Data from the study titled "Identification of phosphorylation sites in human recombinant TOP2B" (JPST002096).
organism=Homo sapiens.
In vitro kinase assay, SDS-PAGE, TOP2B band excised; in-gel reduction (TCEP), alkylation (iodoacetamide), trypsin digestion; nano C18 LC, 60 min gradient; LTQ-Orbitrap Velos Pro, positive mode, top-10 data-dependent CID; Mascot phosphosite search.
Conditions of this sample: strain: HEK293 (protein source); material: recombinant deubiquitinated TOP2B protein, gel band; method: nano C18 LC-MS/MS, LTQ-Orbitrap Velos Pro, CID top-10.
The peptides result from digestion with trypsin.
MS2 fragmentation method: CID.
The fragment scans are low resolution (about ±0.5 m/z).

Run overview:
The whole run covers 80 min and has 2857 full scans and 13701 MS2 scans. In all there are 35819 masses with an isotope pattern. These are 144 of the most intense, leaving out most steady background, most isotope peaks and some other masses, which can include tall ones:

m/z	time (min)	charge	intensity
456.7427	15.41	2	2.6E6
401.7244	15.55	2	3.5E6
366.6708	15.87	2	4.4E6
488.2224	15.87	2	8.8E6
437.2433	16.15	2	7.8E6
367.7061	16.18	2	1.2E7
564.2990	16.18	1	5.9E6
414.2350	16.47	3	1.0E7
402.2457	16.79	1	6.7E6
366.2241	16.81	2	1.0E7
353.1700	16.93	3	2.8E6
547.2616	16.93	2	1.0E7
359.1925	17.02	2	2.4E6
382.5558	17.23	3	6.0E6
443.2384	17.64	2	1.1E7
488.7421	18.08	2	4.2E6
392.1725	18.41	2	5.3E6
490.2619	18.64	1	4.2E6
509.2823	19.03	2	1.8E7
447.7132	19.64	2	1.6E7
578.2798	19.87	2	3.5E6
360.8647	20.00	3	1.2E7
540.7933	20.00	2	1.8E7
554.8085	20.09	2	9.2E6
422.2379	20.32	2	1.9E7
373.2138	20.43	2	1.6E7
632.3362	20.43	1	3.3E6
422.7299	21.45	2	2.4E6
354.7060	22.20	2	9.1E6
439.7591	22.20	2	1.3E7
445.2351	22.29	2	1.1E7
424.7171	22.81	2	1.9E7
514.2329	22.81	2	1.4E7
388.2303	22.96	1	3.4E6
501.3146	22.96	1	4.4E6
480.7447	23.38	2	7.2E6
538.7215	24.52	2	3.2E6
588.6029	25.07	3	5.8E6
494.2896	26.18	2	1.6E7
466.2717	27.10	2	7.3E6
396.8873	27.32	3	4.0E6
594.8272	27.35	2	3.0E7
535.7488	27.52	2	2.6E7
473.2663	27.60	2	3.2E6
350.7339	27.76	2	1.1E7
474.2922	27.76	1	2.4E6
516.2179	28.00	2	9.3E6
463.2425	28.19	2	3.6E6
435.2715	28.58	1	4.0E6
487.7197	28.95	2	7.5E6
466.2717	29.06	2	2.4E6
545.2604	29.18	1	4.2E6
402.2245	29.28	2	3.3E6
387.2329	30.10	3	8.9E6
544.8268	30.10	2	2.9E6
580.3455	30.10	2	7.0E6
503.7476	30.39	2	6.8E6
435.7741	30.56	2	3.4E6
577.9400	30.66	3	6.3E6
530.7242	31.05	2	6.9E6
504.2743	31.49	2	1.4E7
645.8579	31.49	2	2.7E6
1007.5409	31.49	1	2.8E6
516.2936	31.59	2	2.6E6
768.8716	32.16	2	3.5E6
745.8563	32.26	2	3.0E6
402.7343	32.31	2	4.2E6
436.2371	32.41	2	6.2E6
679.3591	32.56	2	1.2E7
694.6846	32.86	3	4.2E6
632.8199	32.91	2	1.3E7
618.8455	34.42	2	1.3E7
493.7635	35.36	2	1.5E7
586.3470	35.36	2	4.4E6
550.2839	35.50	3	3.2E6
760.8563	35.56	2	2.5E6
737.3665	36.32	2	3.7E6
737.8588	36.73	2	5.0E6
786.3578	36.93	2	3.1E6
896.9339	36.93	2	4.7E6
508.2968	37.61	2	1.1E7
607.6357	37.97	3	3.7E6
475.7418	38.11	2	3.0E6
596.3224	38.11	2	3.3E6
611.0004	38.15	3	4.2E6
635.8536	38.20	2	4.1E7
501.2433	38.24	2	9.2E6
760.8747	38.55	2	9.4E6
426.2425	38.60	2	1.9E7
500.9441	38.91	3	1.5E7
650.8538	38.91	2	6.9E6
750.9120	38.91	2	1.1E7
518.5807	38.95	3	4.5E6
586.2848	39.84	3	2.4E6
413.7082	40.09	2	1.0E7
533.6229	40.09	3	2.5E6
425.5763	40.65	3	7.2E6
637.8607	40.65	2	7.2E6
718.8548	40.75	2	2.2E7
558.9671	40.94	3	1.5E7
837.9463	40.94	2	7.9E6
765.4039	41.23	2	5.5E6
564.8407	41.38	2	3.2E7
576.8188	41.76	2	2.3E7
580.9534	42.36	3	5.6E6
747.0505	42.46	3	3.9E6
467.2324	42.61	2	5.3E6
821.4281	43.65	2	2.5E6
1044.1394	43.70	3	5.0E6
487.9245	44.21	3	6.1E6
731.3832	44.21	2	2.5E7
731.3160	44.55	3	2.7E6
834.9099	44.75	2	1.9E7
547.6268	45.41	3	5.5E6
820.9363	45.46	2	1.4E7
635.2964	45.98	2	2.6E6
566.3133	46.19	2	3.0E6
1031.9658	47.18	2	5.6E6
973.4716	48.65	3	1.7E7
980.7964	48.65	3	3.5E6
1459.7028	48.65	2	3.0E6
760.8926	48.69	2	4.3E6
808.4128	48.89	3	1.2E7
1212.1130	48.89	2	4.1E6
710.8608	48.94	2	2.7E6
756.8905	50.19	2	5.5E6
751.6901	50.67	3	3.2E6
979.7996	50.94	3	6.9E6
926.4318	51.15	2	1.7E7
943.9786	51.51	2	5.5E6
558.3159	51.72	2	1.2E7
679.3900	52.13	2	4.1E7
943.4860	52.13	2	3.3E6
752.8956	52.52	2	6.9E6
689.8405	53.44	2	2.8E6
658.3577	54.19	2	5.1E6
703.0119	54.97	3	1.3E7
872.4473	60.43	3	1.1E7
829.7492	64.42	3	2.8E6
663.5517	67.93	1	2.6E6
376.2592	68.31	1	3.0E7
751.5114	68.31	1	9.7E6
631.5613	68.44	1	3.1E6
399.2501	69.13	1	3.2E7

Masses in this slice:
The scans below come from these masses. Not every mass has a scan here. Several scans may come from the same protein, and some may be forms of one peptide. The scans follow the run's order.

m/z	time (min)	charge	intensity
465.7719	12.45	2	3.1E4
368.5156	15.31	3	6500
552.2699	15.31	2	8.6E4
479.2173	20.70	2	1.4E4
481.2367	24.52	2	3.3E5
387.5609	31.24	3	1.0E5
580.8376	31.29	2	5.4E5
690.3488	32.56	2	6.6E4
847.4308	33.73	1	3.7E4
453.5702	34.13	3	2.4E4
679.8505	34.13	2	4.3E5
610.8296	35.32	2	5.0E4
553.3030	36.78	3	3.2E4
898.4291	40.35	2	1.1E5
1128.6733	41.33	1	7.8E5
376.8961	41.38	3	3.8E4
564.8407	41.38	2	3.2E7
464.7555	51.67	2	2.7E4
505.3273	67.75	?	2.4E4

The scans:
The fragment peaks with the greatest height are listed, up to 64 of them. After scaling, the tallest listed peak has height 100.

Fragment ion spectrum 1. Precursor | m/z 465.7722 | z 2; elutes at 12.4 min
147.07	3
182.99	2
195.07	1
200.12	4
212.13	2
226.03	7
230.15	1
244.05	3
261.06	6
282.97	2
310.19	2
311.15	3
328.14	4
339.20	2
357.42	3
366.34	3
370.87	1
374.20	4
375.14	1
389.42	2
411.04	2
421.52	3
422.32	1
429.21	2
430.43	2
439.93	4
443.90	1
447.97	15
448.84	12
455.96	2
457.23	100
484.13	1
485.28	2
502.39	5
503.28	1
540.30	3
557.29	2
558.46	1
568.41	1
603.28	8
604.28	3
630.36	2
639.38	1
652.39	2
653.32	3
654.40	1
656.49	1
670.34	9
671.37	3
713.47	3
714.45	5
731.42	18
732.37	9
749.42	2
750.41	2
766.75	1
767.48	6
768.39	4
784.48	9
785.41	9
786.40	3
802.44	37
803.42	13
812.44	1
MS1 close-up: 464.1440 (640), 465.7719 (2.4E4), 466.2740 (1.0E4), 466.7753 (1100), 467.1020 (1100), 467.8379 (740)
Match: KAQTQLNK
Confidence: almost certain, 99%
Not ruled out: none in contention
Protein: DNA topoisomerase 2-beta (TOP2B, Q02880)
Explained peaks:
* 147.07 = y1+
* 182.99 = b2-NH3+
* 200.12 = b2+
* 244.05 = y2-NH3+
* 261.06 = y2+
* 311.15 = b3-NH3+
* 328.14 = b3+
* 366.34 = y6++
* 374.20 = y3+
* 429.21 = b4+
* 457.23 = p-H2O++
* 502.39 = y4+
* 503.28 = y4+ isotope
* 540.30 = b5-NH3+
* 557.29 = b5+
* 603.28 = y5+
* 604.28 = y5+ isotope
* 652.39 = b6-H2O+
* 653.32 = b6-NH3+
* 654.40 = b6-NH3+ isotope
* 670.34 = b6+
* 671.37 = b6+ isotope
* 731.42 = y6+
* 732.37 = y6+ isotope
* 784.48 = b7+
* 785.41 = y7-NH3+
* 786.40 = y7-NH3+ isotope
* 802.44 = y7+
* 803.42 = y7+ isotope

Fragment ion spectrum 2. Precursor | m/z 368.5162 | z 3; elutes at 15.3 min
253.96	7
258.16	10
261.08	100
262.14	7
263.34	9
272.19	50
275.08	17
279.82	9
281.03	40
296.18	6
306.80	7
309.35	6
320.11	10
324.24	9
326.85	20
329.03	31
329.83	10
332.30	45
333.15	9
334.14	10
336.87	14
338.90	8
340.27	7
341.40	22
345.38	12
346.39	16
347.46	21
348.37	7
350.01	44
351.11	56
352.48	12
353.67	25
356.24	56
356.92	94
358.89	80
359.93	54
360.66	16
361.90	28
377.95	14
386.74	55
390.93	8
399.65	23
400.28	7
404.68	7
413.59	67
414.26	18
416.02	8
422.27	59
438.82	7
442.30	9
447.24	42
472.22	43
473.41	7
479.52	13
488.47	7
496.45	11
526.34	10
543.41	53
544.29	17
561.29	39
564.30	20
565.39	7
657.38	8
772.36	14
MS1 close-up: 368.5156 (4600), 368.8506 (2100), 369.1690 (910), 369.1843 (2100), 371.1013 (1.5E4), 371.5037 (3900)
Match: KLDDANDAGGK
Confidence: almost certain, 99%
Not ruled out: none in contention
Protein: DNA topoisomerase 2-beta (TOP2B, Q02880)
Explained peaks:
* 261.08 = y3+
* 263.34 = b5-H2O++
* 272.19 = b5++
* 281.03 = y6++
* 329.03 = b6++ or a3+
* 332.30 = y4+
* 340.27 = b3-NH3+
* 386.74 = b7++
* 422.27 = b8++
* 447.24 = y5+
* 472.22 = b4+
* 473.41 = b4+ isotope
* 479.52 = b10++ or y10-H2O++
* 488.47 = y10++
* 543.41 = b5+
* 544.29 = b5+ isotope
* 561.29 = y6+
* 657.38 = b6+
* 772.36 = b7+

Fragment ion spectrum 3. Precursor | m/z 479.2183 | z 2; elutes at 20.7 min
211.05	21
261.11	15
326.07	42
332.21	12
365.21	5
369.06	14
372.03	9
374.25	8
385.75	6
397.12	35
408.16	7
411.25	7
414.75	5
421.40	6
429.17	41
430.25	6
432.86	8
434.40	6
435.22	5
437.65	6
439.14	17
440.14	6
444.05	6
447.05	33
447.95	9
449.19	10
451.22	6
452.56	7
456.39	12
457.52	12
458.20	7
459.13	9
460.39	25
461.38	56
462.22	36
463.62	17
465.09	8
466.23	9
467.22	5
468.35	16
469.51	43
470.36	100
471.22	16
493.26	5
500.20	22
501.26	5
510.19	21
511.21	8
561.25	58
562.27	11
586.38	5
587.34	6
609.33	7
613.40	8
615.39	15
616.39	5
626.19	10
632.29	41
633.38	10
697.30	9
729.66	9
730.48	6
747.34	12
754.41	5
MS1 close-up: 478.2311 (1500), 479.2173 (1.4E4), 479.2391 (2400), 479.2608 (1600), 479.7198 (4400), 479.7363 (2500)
Compared with scan 2, this peptide measures about 146.10 Da lighter. Recurring here: scan 2's y3+, y4+, y5+ and y6+. Moved by the same mass: scan 2's b4+ to 326.07 (b3+ here), b5+ to 397.12 (b4+ here), b6+ to 511.21 (b5+ here), b7+ to 626.19 (b6+ here).
Match: LD[Dehydrated]DANDAGGK
Confidence: highly likely, 85%
Not ruled out: none in contention
Protein: DNA topoisomerase 2-beta (TOP2B, Q02880)
Explained peaks:
* 211.05 = b2+
* 261.11 = y3+
* 326.07 = b3+
* 332.21 = y4+
* 369.06 = a4+
* 374.25 = y8++
* 397.12 = b4+
* 447.05 = y5+
* 447.95 = y5+ isotope
* 470.36 = p-H2O++
* 493.26 = b5-H2O+
* 511.21 = b5+
* 561.25 = y6+
* 562.27 = y6+ isotope
* 626.19 = b6+
* 632.29 = y7+
* 633.38 = y7+ isotope
* 697.30 = b7+
* 747.34 = y8+

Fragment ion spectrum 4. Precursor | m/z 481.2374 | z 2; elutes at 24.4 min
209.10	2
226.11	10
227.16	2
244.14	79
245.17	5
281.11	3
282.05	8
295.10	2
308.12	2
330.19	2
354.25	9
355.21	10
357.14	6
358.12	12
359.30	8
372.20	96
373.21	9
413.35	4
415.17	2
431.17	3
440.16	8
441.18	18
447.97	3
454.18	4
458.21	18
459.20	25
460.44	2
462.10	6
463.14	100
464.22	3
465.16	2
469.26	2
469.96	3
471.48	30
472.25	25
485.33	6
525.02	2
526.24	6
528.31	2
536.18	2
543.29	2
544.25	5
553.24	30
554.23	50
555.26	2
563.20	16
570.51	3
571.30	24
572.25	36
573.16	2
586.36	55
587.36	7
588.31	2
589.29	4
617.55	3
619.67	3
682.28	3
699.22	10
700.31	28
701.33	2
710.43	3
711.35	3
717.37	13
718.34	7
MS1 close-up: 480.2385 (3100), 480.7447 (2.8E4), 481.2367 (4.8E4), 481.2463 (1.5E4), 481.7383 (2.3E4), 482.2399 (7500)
Match: EN[Deamidated]MTLQPK
Confidence: almost certain, 98%
Not ruled out: none in contention
Protein: DNA topoisomerase 2-beta (TOP2B, Q02880) (or a close relative)
Explained peaks:
* 226.11 = y2-H2O+
* 244.14 = y2+
* 354.25 = y3-H2O+
* 355.21 = y3-NH3+
* 358.12 = b3-H2O+
* 372.20 = y3+
* 373.21 = y3+ isotope
* 459.20 = b4-H2O+
* 485.33 = y4+
* 572.25 = b5-H2O+
* 586.36 = y5+
* 587.36 = y5+ isotope
* 700.31 = b6-H2O+ or y6-NH3+
* 717.37 = y6+

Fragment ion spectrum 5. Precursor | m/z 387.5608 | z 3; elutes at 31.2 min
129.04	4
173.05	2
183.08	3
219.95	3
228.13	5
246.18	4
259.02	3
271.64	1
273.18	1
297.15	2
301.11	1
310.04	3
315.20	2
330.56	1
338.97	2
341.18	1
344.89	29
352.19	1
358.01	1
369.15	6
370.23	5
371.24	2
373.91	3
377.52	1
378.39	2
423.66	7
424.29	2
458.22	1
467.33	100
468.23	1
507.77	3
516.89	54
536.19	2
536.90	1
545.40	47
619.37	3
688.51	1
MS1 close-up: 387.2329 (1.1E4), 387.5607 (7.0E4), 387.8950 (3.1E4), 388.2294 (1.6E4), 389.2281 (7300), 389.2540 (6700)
Match: AGVSVKPFQ[Deamidated]VK
Confidence: highly likely, 95%
Not ruled out: none in contention
Protein: DNA topoisomerase 2-beta (TOP2B, Q02880)
Explained peaks:
* 129.04 = b2+
* 246.18 = y2+
* 315.20 = b4+
* 344.89 = y9+++
* 423.66 = y7++
* 467.33 = y8++
* 516.89 = y9++
* 545.40 = y10++
* 619.37 = y5+

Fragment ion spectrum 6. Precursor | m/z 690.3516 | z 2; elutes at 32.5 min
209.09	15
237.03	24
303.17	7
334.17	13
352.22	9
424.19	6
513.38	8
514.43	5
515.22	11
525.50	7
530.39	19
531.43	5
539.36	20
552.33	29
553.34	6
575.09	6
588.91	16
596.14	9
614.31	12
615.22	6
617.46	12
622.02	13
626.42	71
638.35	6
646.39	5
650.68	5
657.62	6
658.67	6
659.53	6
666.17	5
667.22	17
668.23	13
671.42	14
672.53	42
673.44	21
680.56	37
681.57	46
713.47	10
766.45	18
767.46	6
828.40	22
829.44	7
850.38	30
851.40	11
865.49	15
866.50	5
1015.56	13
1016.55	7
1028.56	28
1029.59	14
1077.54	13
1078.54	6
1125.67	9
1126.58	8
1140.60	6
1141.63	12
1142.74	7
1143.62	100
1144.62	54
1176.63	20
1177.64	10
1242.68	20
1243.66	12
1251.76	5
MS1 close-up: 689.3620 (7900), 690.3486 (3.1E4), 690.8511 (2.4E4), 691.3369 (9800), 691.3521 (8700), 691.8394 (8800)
Match: HVDYVVDQVVGK with a sodium ion in place of a proton (+21.982 Da) (unlocalised)
Confidence: highly likely, 90%
Not ruled out: none in contention
Protein: DNA topoisomerase 2-beta (TOP2B, Q02880)
Explained peaks:
* 209.09 = a2+
* 237.03 = b2+
* 303.17 = y3+
* 334.17 = b3-H2O+
* 352.22 = b3+
* 513.38 = y5-NH3+
* 515.22 = b4+
* 530.39 = y5+
* 531.43 = y5+ isotope
* 539.36 = b9++
* 588.91 = b10++
* 614.31 = b5+
* 615.22 = b5+ isotope
* 617.46 = b11++
* 622.02 = y11++
* 681.57 = p-H2O++
* 713.47 = b6+
* 766.45 = y7+
* 767.46 = y7+ isotope
* 850.38 = b7+
* 851.40 = b7+ isotope
* 865.49 = y8+
* 866.50 = y8+ isotope
* 1028.56 = y9+
* 1029.59 = y9+ isotope
* 1077.54 = b9+
* 1078.54 = b9+ isotope
* 1125.67 = y10-H2O+
* 1143.62 = y10+
* 1144.62 = y10+ isotope
* 1176.63 = b10+
* 1177.64 = b10+ isotope
* 1242.68 = y11+
* 1243.66 = y11+ isotope

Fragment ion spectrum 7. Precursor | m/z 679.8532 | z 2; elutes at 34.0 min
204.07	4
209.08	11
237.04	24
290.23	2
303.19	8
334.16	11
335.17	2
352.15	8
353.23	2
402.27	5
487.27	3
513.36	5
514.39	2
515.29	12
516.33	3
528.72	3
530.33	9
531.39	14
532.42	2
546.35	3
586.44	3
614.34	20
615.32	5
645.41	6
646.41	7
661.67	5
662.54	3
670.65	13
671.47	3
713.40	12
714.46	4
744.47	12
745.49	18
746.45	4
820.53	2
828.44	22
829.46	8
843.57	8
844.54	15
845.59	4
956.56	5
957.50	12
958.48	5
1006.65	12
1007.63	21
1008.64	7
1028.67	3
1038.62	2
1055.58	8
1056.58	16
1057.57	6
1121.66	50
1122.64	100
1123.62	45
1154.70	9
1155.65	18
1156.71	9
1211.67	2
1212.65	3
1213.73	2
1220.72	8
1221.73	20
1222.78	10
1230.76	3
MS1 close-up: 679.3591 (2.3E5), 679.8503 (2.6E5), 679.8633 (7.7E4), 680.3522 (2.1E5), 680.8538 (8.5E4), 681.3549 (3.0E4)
Relative to scan 6, the neutral mass is about 21.00 Da lighter. The peaks in common include that scan's b3+, b4+, b5+, b6+ and y3+. Shifted by that mass: scan 6's b9+ to 1056.58, b10+ to 1155.65, y7+ to 745.49, y8+ to 844.54, y9+ to 1007.63.
Match: HVDYVVDQ[Deamidated]VVGK
Confidence: highly likely, 95%
Not ruled out: none in contention
Protein: DNA topoisomerase 2-beta (TOP2B, Q02880)
Explained peaks:
* 204.07 = y2+
* 209.08 = a2+
* 303.19 = y3+
* 334.16 = b3-H2O+
* 352.15 = b3+
* 353.23 = b3+ isotope
* 402.27 = y4+
* 487.27 = a4+
* 513.36 = y5-H2O+
* 515.29 = b4+
* 516.33 = b4+ isotope
* 531.39 = y5+
* 532.42 = y5+ isotope
* 586.44 = a5+
* 614.34 = b5+
* 615.32 = b5+ isotope
* 646.41 = y6+
* 713.40 = b6+
* 714.46 = b6+ isotope
* 745.49 = y7+
* 746.45 = y7+ isotope
* 828.44 = b7+
* 829.46 = b7+ isotope
* 844.54 = y8+
* 845.59 = y8+ isotope
* 957.50 = b8+
* 958.48 = b8+ isotope
* 1007.63 = y9+
* 1008.64 = y9+ isotope
* 1028.67 = a9+
* 1038.62 = b9-H2O+
* 1056.58 = b9+
* 1057.57 = b9+ isotope
* 1122.64 = y10+
* 1123.62 = y10+ isotope
* 1155.65 = b10+
* 1156.71 = b10+ isotope
* 1212.65 = b11+
* 1213.73 = b11+ isotope
* 1221.73 = y11+
* 1222.78 = y11+ isotope

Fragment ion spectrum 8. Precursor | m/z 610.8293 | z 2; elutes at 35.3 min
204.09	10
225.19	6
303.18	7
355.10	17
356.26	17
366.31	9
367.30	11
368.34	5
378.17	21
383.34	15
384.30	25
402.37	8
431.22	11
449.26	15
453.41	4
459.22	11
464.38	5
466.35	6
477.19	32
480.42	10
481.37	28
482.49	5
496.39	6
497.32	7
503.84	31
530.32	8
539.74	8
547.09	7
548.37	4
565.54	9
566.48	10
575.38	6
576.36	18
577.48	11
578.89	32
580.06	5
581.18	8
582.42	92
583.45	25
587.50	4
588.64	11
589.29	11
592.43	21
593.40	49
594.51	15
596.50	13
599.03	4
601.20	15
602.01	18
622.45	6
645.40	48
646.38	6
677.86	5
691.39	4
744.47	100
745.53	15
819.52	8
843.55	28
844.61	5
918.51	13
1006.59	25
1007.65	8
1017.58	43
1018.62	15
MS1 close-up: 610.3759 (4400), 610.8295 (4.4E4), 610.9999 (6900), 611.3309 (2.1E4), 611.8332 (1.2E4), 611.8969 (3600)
Against scan 7, this peptide measures about 138.05 Da lighter. Shared peaks include that scan's y2+, y3+ and y4+. Moved by the same mass: scan 7's b8+ to 819.52 (b7+ here), b9+ to 918.51 (b8+ here), b10+ to 1017.58 (b9+ here).
Match: VDYVVDQVVGK
Confidence: almost certain, 99%
Not ruled out: none in contention
Protein: DNA topoisomerase 2-beta (TOP2B, Q02880)
Explained peaks:
* 204.09 = y2+
* 303.18 = y3+
* 378.17 = b3+
* 384.30 = y4-H2O+
* 402.37 = y4+
* 449.26 = a4+
* 459.22 = b4-H2O+
* 477.19 = b4+
* 503.84 = y9++
* 530.32 = y5+
* 548.37 = a5+
* 576.36 = b5+
* 602.01 = p-H2O++
* 645.40 = y6+
* 646.38 = y6+ isotope
* 691.39 = b6+
* 744.47 = y7+
* 745.53 = y7+ isotope
* 819.52 = b7+
* 843.55 = y8+
* 844.61 = y8+ isotope
* 918.51 = b8+
* 1006.59 = y9+
* 1007.65 = y9+ isotope
* 1017.58 = b9+
* 1018.62 = b9+ isotope

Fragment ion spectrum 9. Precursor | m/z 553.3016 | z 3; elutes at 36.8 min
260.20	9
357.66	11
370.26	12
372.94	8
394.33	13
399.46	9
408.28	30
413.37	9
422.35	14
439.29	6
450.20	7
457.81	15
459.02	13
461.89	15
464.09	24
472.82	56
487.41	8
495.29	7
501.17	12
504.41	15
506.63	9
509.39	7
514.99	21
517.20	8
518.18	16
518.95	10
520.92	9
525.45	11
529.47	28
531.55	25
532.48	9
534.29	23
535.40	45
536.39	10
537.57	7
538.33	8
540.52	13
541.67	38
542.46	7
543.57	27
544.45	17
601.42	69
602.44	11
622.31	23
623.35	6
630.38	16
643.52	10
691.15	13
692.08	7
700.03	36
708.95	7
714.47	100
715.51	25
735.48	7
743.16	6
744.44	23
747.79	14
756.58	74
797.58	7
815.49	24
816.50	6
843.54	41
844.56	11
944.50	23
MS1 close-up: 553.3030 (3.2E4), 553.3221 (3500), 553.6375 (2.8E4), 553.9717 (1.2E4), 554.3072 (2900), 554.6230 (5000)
Match: KQIMENAEINNIIK
Confidence: almost certain, 99%
Not ruled out: none in contention
Protein: DNA topoisomerase 2-beta (TOP2B, Q02880) (or a close relative)
Explained peaks:
* 260.20 = y2+
* 370.26 = b3+
* 372.94 = b6++
* 408.28 = b7++
* 422.35 = y7++
* 457.81 = y8++
* 472.82 = b8++
* 487.41 = y4+
* 514.99 = y9++
* 529.47 = b9++
* 601.42 = y5+
* 602.44 = y5+ isotope
* 630.38 = b5+
* 643.52 = b11++
* 700.03 = b12++
* 714.47 = y6+
* 715.51 = y6+ isotope
* 744.44 = b6+
* 756.58 = b13++
* 815.49 = b7+
* 816.50 = b7+ isotope
* 843.54 = y7+
* 844.56 = y7+ isotope
* 944.50 = b8+

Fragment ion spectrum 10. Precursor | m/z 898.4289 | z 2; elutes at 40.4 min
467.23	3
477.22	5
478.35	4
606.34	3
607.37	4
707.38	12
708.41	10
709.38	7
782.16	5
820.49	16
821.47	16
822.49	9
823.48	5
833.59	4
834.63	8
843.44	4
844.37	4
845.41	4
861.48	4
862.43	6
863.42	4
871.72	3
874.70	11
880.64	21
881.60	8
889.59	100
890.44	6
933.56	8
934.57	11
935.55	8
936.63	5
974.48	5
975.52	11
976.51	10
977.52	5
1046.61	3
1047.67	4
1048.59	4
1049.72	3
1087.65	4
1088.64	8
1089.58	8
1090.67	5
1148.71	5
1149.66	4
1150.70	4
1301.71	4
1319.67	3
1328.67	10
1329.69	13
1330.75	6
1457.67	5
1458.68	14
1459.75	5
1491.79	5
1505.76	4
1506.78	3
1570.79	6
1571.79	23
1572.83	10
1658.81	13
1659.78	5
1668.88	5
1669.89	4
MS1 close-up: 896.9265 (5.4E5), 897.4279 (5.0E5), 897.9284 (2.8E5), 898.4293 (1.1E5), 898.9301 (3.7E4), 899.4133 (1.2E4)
Match: HSLEC[Carbamidomethyl]TLILTEGDSAK, carrying a sodium ion in place of a proton (+21.982 Da) at an undetermined site
Confidence: highly likely, 90%
Not ruled out: none in contention
Protein: DNA topoisomerase 2-beta (TOP2B, Q02880)
Explained peaks:
* 477.22 = y5+
* 606.34 = y6+
* 707.38 = y7+
* 820.49 = y8+
* 845.41 = b7-H2O+
* 863.42 = b7+
* 889.59 = p-H2O++
* 933.56 = y9+
* 976.51 = b8+
* 977.52 = b8+ isotope
* 1046.61 = y10+
* 1089.58 = b9+
* 1090.67 = b9+ isotope
* 1301.71 = b11-H2O+
* 1319.67 = b11+
* 1458.68 = y13+
* 1459.75 = y13+ isotope
* 1491.79 = b13+
* 1571.79 = y14+
* 1572.83 = y14+ isotope
* 1658.81 = y15+
* 1659.78 = y15+ isotope

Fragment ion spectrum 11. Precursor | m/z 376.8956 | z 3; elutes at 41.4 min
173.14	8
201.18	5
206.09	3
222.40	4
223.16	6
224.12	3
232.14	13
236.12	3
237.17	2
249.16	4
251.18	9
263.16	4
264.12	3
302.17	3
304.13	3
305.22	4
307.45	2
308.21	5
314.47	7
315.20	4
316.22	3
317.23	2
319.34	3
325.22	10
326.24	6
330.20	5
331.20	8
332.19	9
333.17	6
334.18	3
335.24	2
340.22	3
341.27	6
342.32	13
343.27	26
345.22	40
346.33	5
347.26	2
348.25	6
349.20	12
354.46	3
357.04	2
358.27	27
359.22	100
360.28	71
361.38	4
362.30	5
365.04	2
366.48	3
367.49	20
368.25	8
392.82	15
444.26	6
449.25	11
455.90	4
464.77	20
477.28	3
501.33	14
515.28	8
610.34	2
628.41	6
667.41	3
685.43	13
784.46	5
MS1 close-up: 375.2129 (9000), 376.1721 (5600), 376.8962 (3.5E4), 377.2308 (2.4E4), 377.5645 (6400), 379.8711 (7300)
Match: SLAVSGLGVIGR
Confidence: almost certain, 98%
Not ruled out: none in contention
Protein: DNA topoisomerase 2-beta (TOP2B, Q02880)
Explained peaks:
* 173.14 = a2+ or y3++
* 201.18 = b2+
* 232.14 = y2+
* 251.18 = y5++
* 343.27 = b8++ or a4+
* 345.22 = y3+
* 392.82 = b9++
* 444.26 = y4+
* 449.25 = b10++
* 464.77 = y10++
* 501.33 = y5+
* 515.28 = b6+
* 628.41 = b7+
* 667.41 = b8-H2O+
* 685.43 = b8+
* 784.46 = b9+

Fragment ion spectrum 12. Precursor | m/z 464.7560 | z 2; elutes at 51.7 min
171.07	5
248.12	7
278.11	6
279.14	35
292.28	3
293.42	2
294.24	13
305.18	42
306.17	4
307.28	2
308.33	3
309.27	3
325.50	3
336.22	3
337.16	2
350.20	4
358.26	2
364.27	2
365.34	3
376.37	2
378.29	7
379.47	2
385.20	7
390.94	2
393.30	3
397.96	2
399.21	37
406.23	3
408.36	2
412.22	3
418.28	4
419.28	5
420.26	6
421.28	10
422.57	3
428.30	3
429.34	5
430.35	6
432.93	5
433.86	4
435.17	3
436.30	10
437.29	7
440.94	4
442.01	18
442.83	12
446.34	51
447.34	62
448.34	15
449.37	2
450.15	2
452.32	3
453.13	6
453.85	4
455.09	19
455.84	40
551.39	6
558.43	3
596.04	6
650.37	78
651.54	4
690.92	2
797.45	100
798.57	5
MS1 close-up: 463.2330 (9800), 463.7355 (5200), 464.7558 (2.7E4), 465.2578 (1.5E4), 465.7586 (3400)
Match: NHIWVFI
Confidence: more likely than not, 70%
Not ruled out: none in contention
Protein: DNA topoisomerase 2-beta (TOP2B, Q02880), if the peptide is right
Explained peaks:
* 279.14 = y2+
* 365.34 = b3+
* 378.29 = y3+
* 379.47 = y3+ isotope
* 399.21 = b6++
* 455.84 = p-H2O++
* 551.39 = b4+
* 650.37 = b5+
* 651.54 = b5+ isotope
* 797.45 = b6+
* 798.57 = b6+ isotope

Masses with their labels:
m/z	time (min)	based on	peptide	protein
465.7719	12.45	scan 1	KAQTQLNK	TOP2B
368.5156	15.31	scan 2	KLDDANDAGGK	TOP2B
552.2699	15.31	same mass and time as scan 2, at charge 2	KLDDANDAGGK	TOP2B
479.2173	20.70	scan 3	LD[Dehydrated]DANDAGGK	TOP2B
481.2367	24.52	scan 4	EN[Deamidated]MTLQPK	TOP2B (or a close relative)
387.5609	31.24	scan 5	AGVSVKPFQ[Deamidated]VK	TOP2B
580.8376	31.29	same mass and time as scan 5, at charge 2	AGVSVKPFQ[Deamidated]VK	TOP2B
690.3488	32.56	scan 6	HVDYVVDQVVGK, carrying a sodium ion in place of a proton (+21.982 Da) at an undetermined site	TOP2B
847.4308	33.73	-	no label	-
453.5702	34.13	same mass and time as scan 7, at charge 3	HVDYVVDQ[Deamidated]VVGK	TOP2B
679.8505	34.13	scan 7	HVDYVVDQ[Deamidated]VVGK	TOP2B
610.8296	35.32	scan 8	VDYVVDQVVGK	TOP2B
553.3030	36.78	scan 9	KQIMENAEINNIIK	TOP2B (or a close relative)
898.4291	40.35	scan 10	HSLEC[Carbamidomethyl]TLILTEGDSAK with a sodium ion in place of a proton (+21.982 Da) (unlocalised)	TOP2B
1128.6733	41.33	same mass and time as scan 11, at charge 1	SLAVSGLGVIGR	TOP2B
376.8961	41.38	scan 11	SLAVSGLGVIGR	TOP2B
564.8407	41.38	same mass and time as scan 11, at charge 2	SLAVSGLGVIGR	TOP2B
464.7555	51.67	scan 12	NHIWVFI (uncertain)	TOP2B, if the peptide is right
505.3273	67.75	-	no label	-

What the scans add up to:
- Scans 1, 2, 3, 4, 5, 6, 7, 8, 9, 10 and 11: 10 peptides of DNA topoisomerase 2-beta (TOP2B, Q02880). These scans cover residues 346-357, 368-378, 400-407, 439-446, 461-499 and 520-533 of its 1626 residues. 2 of the peptides could also come from a close relative. Scan 12 may belong here too.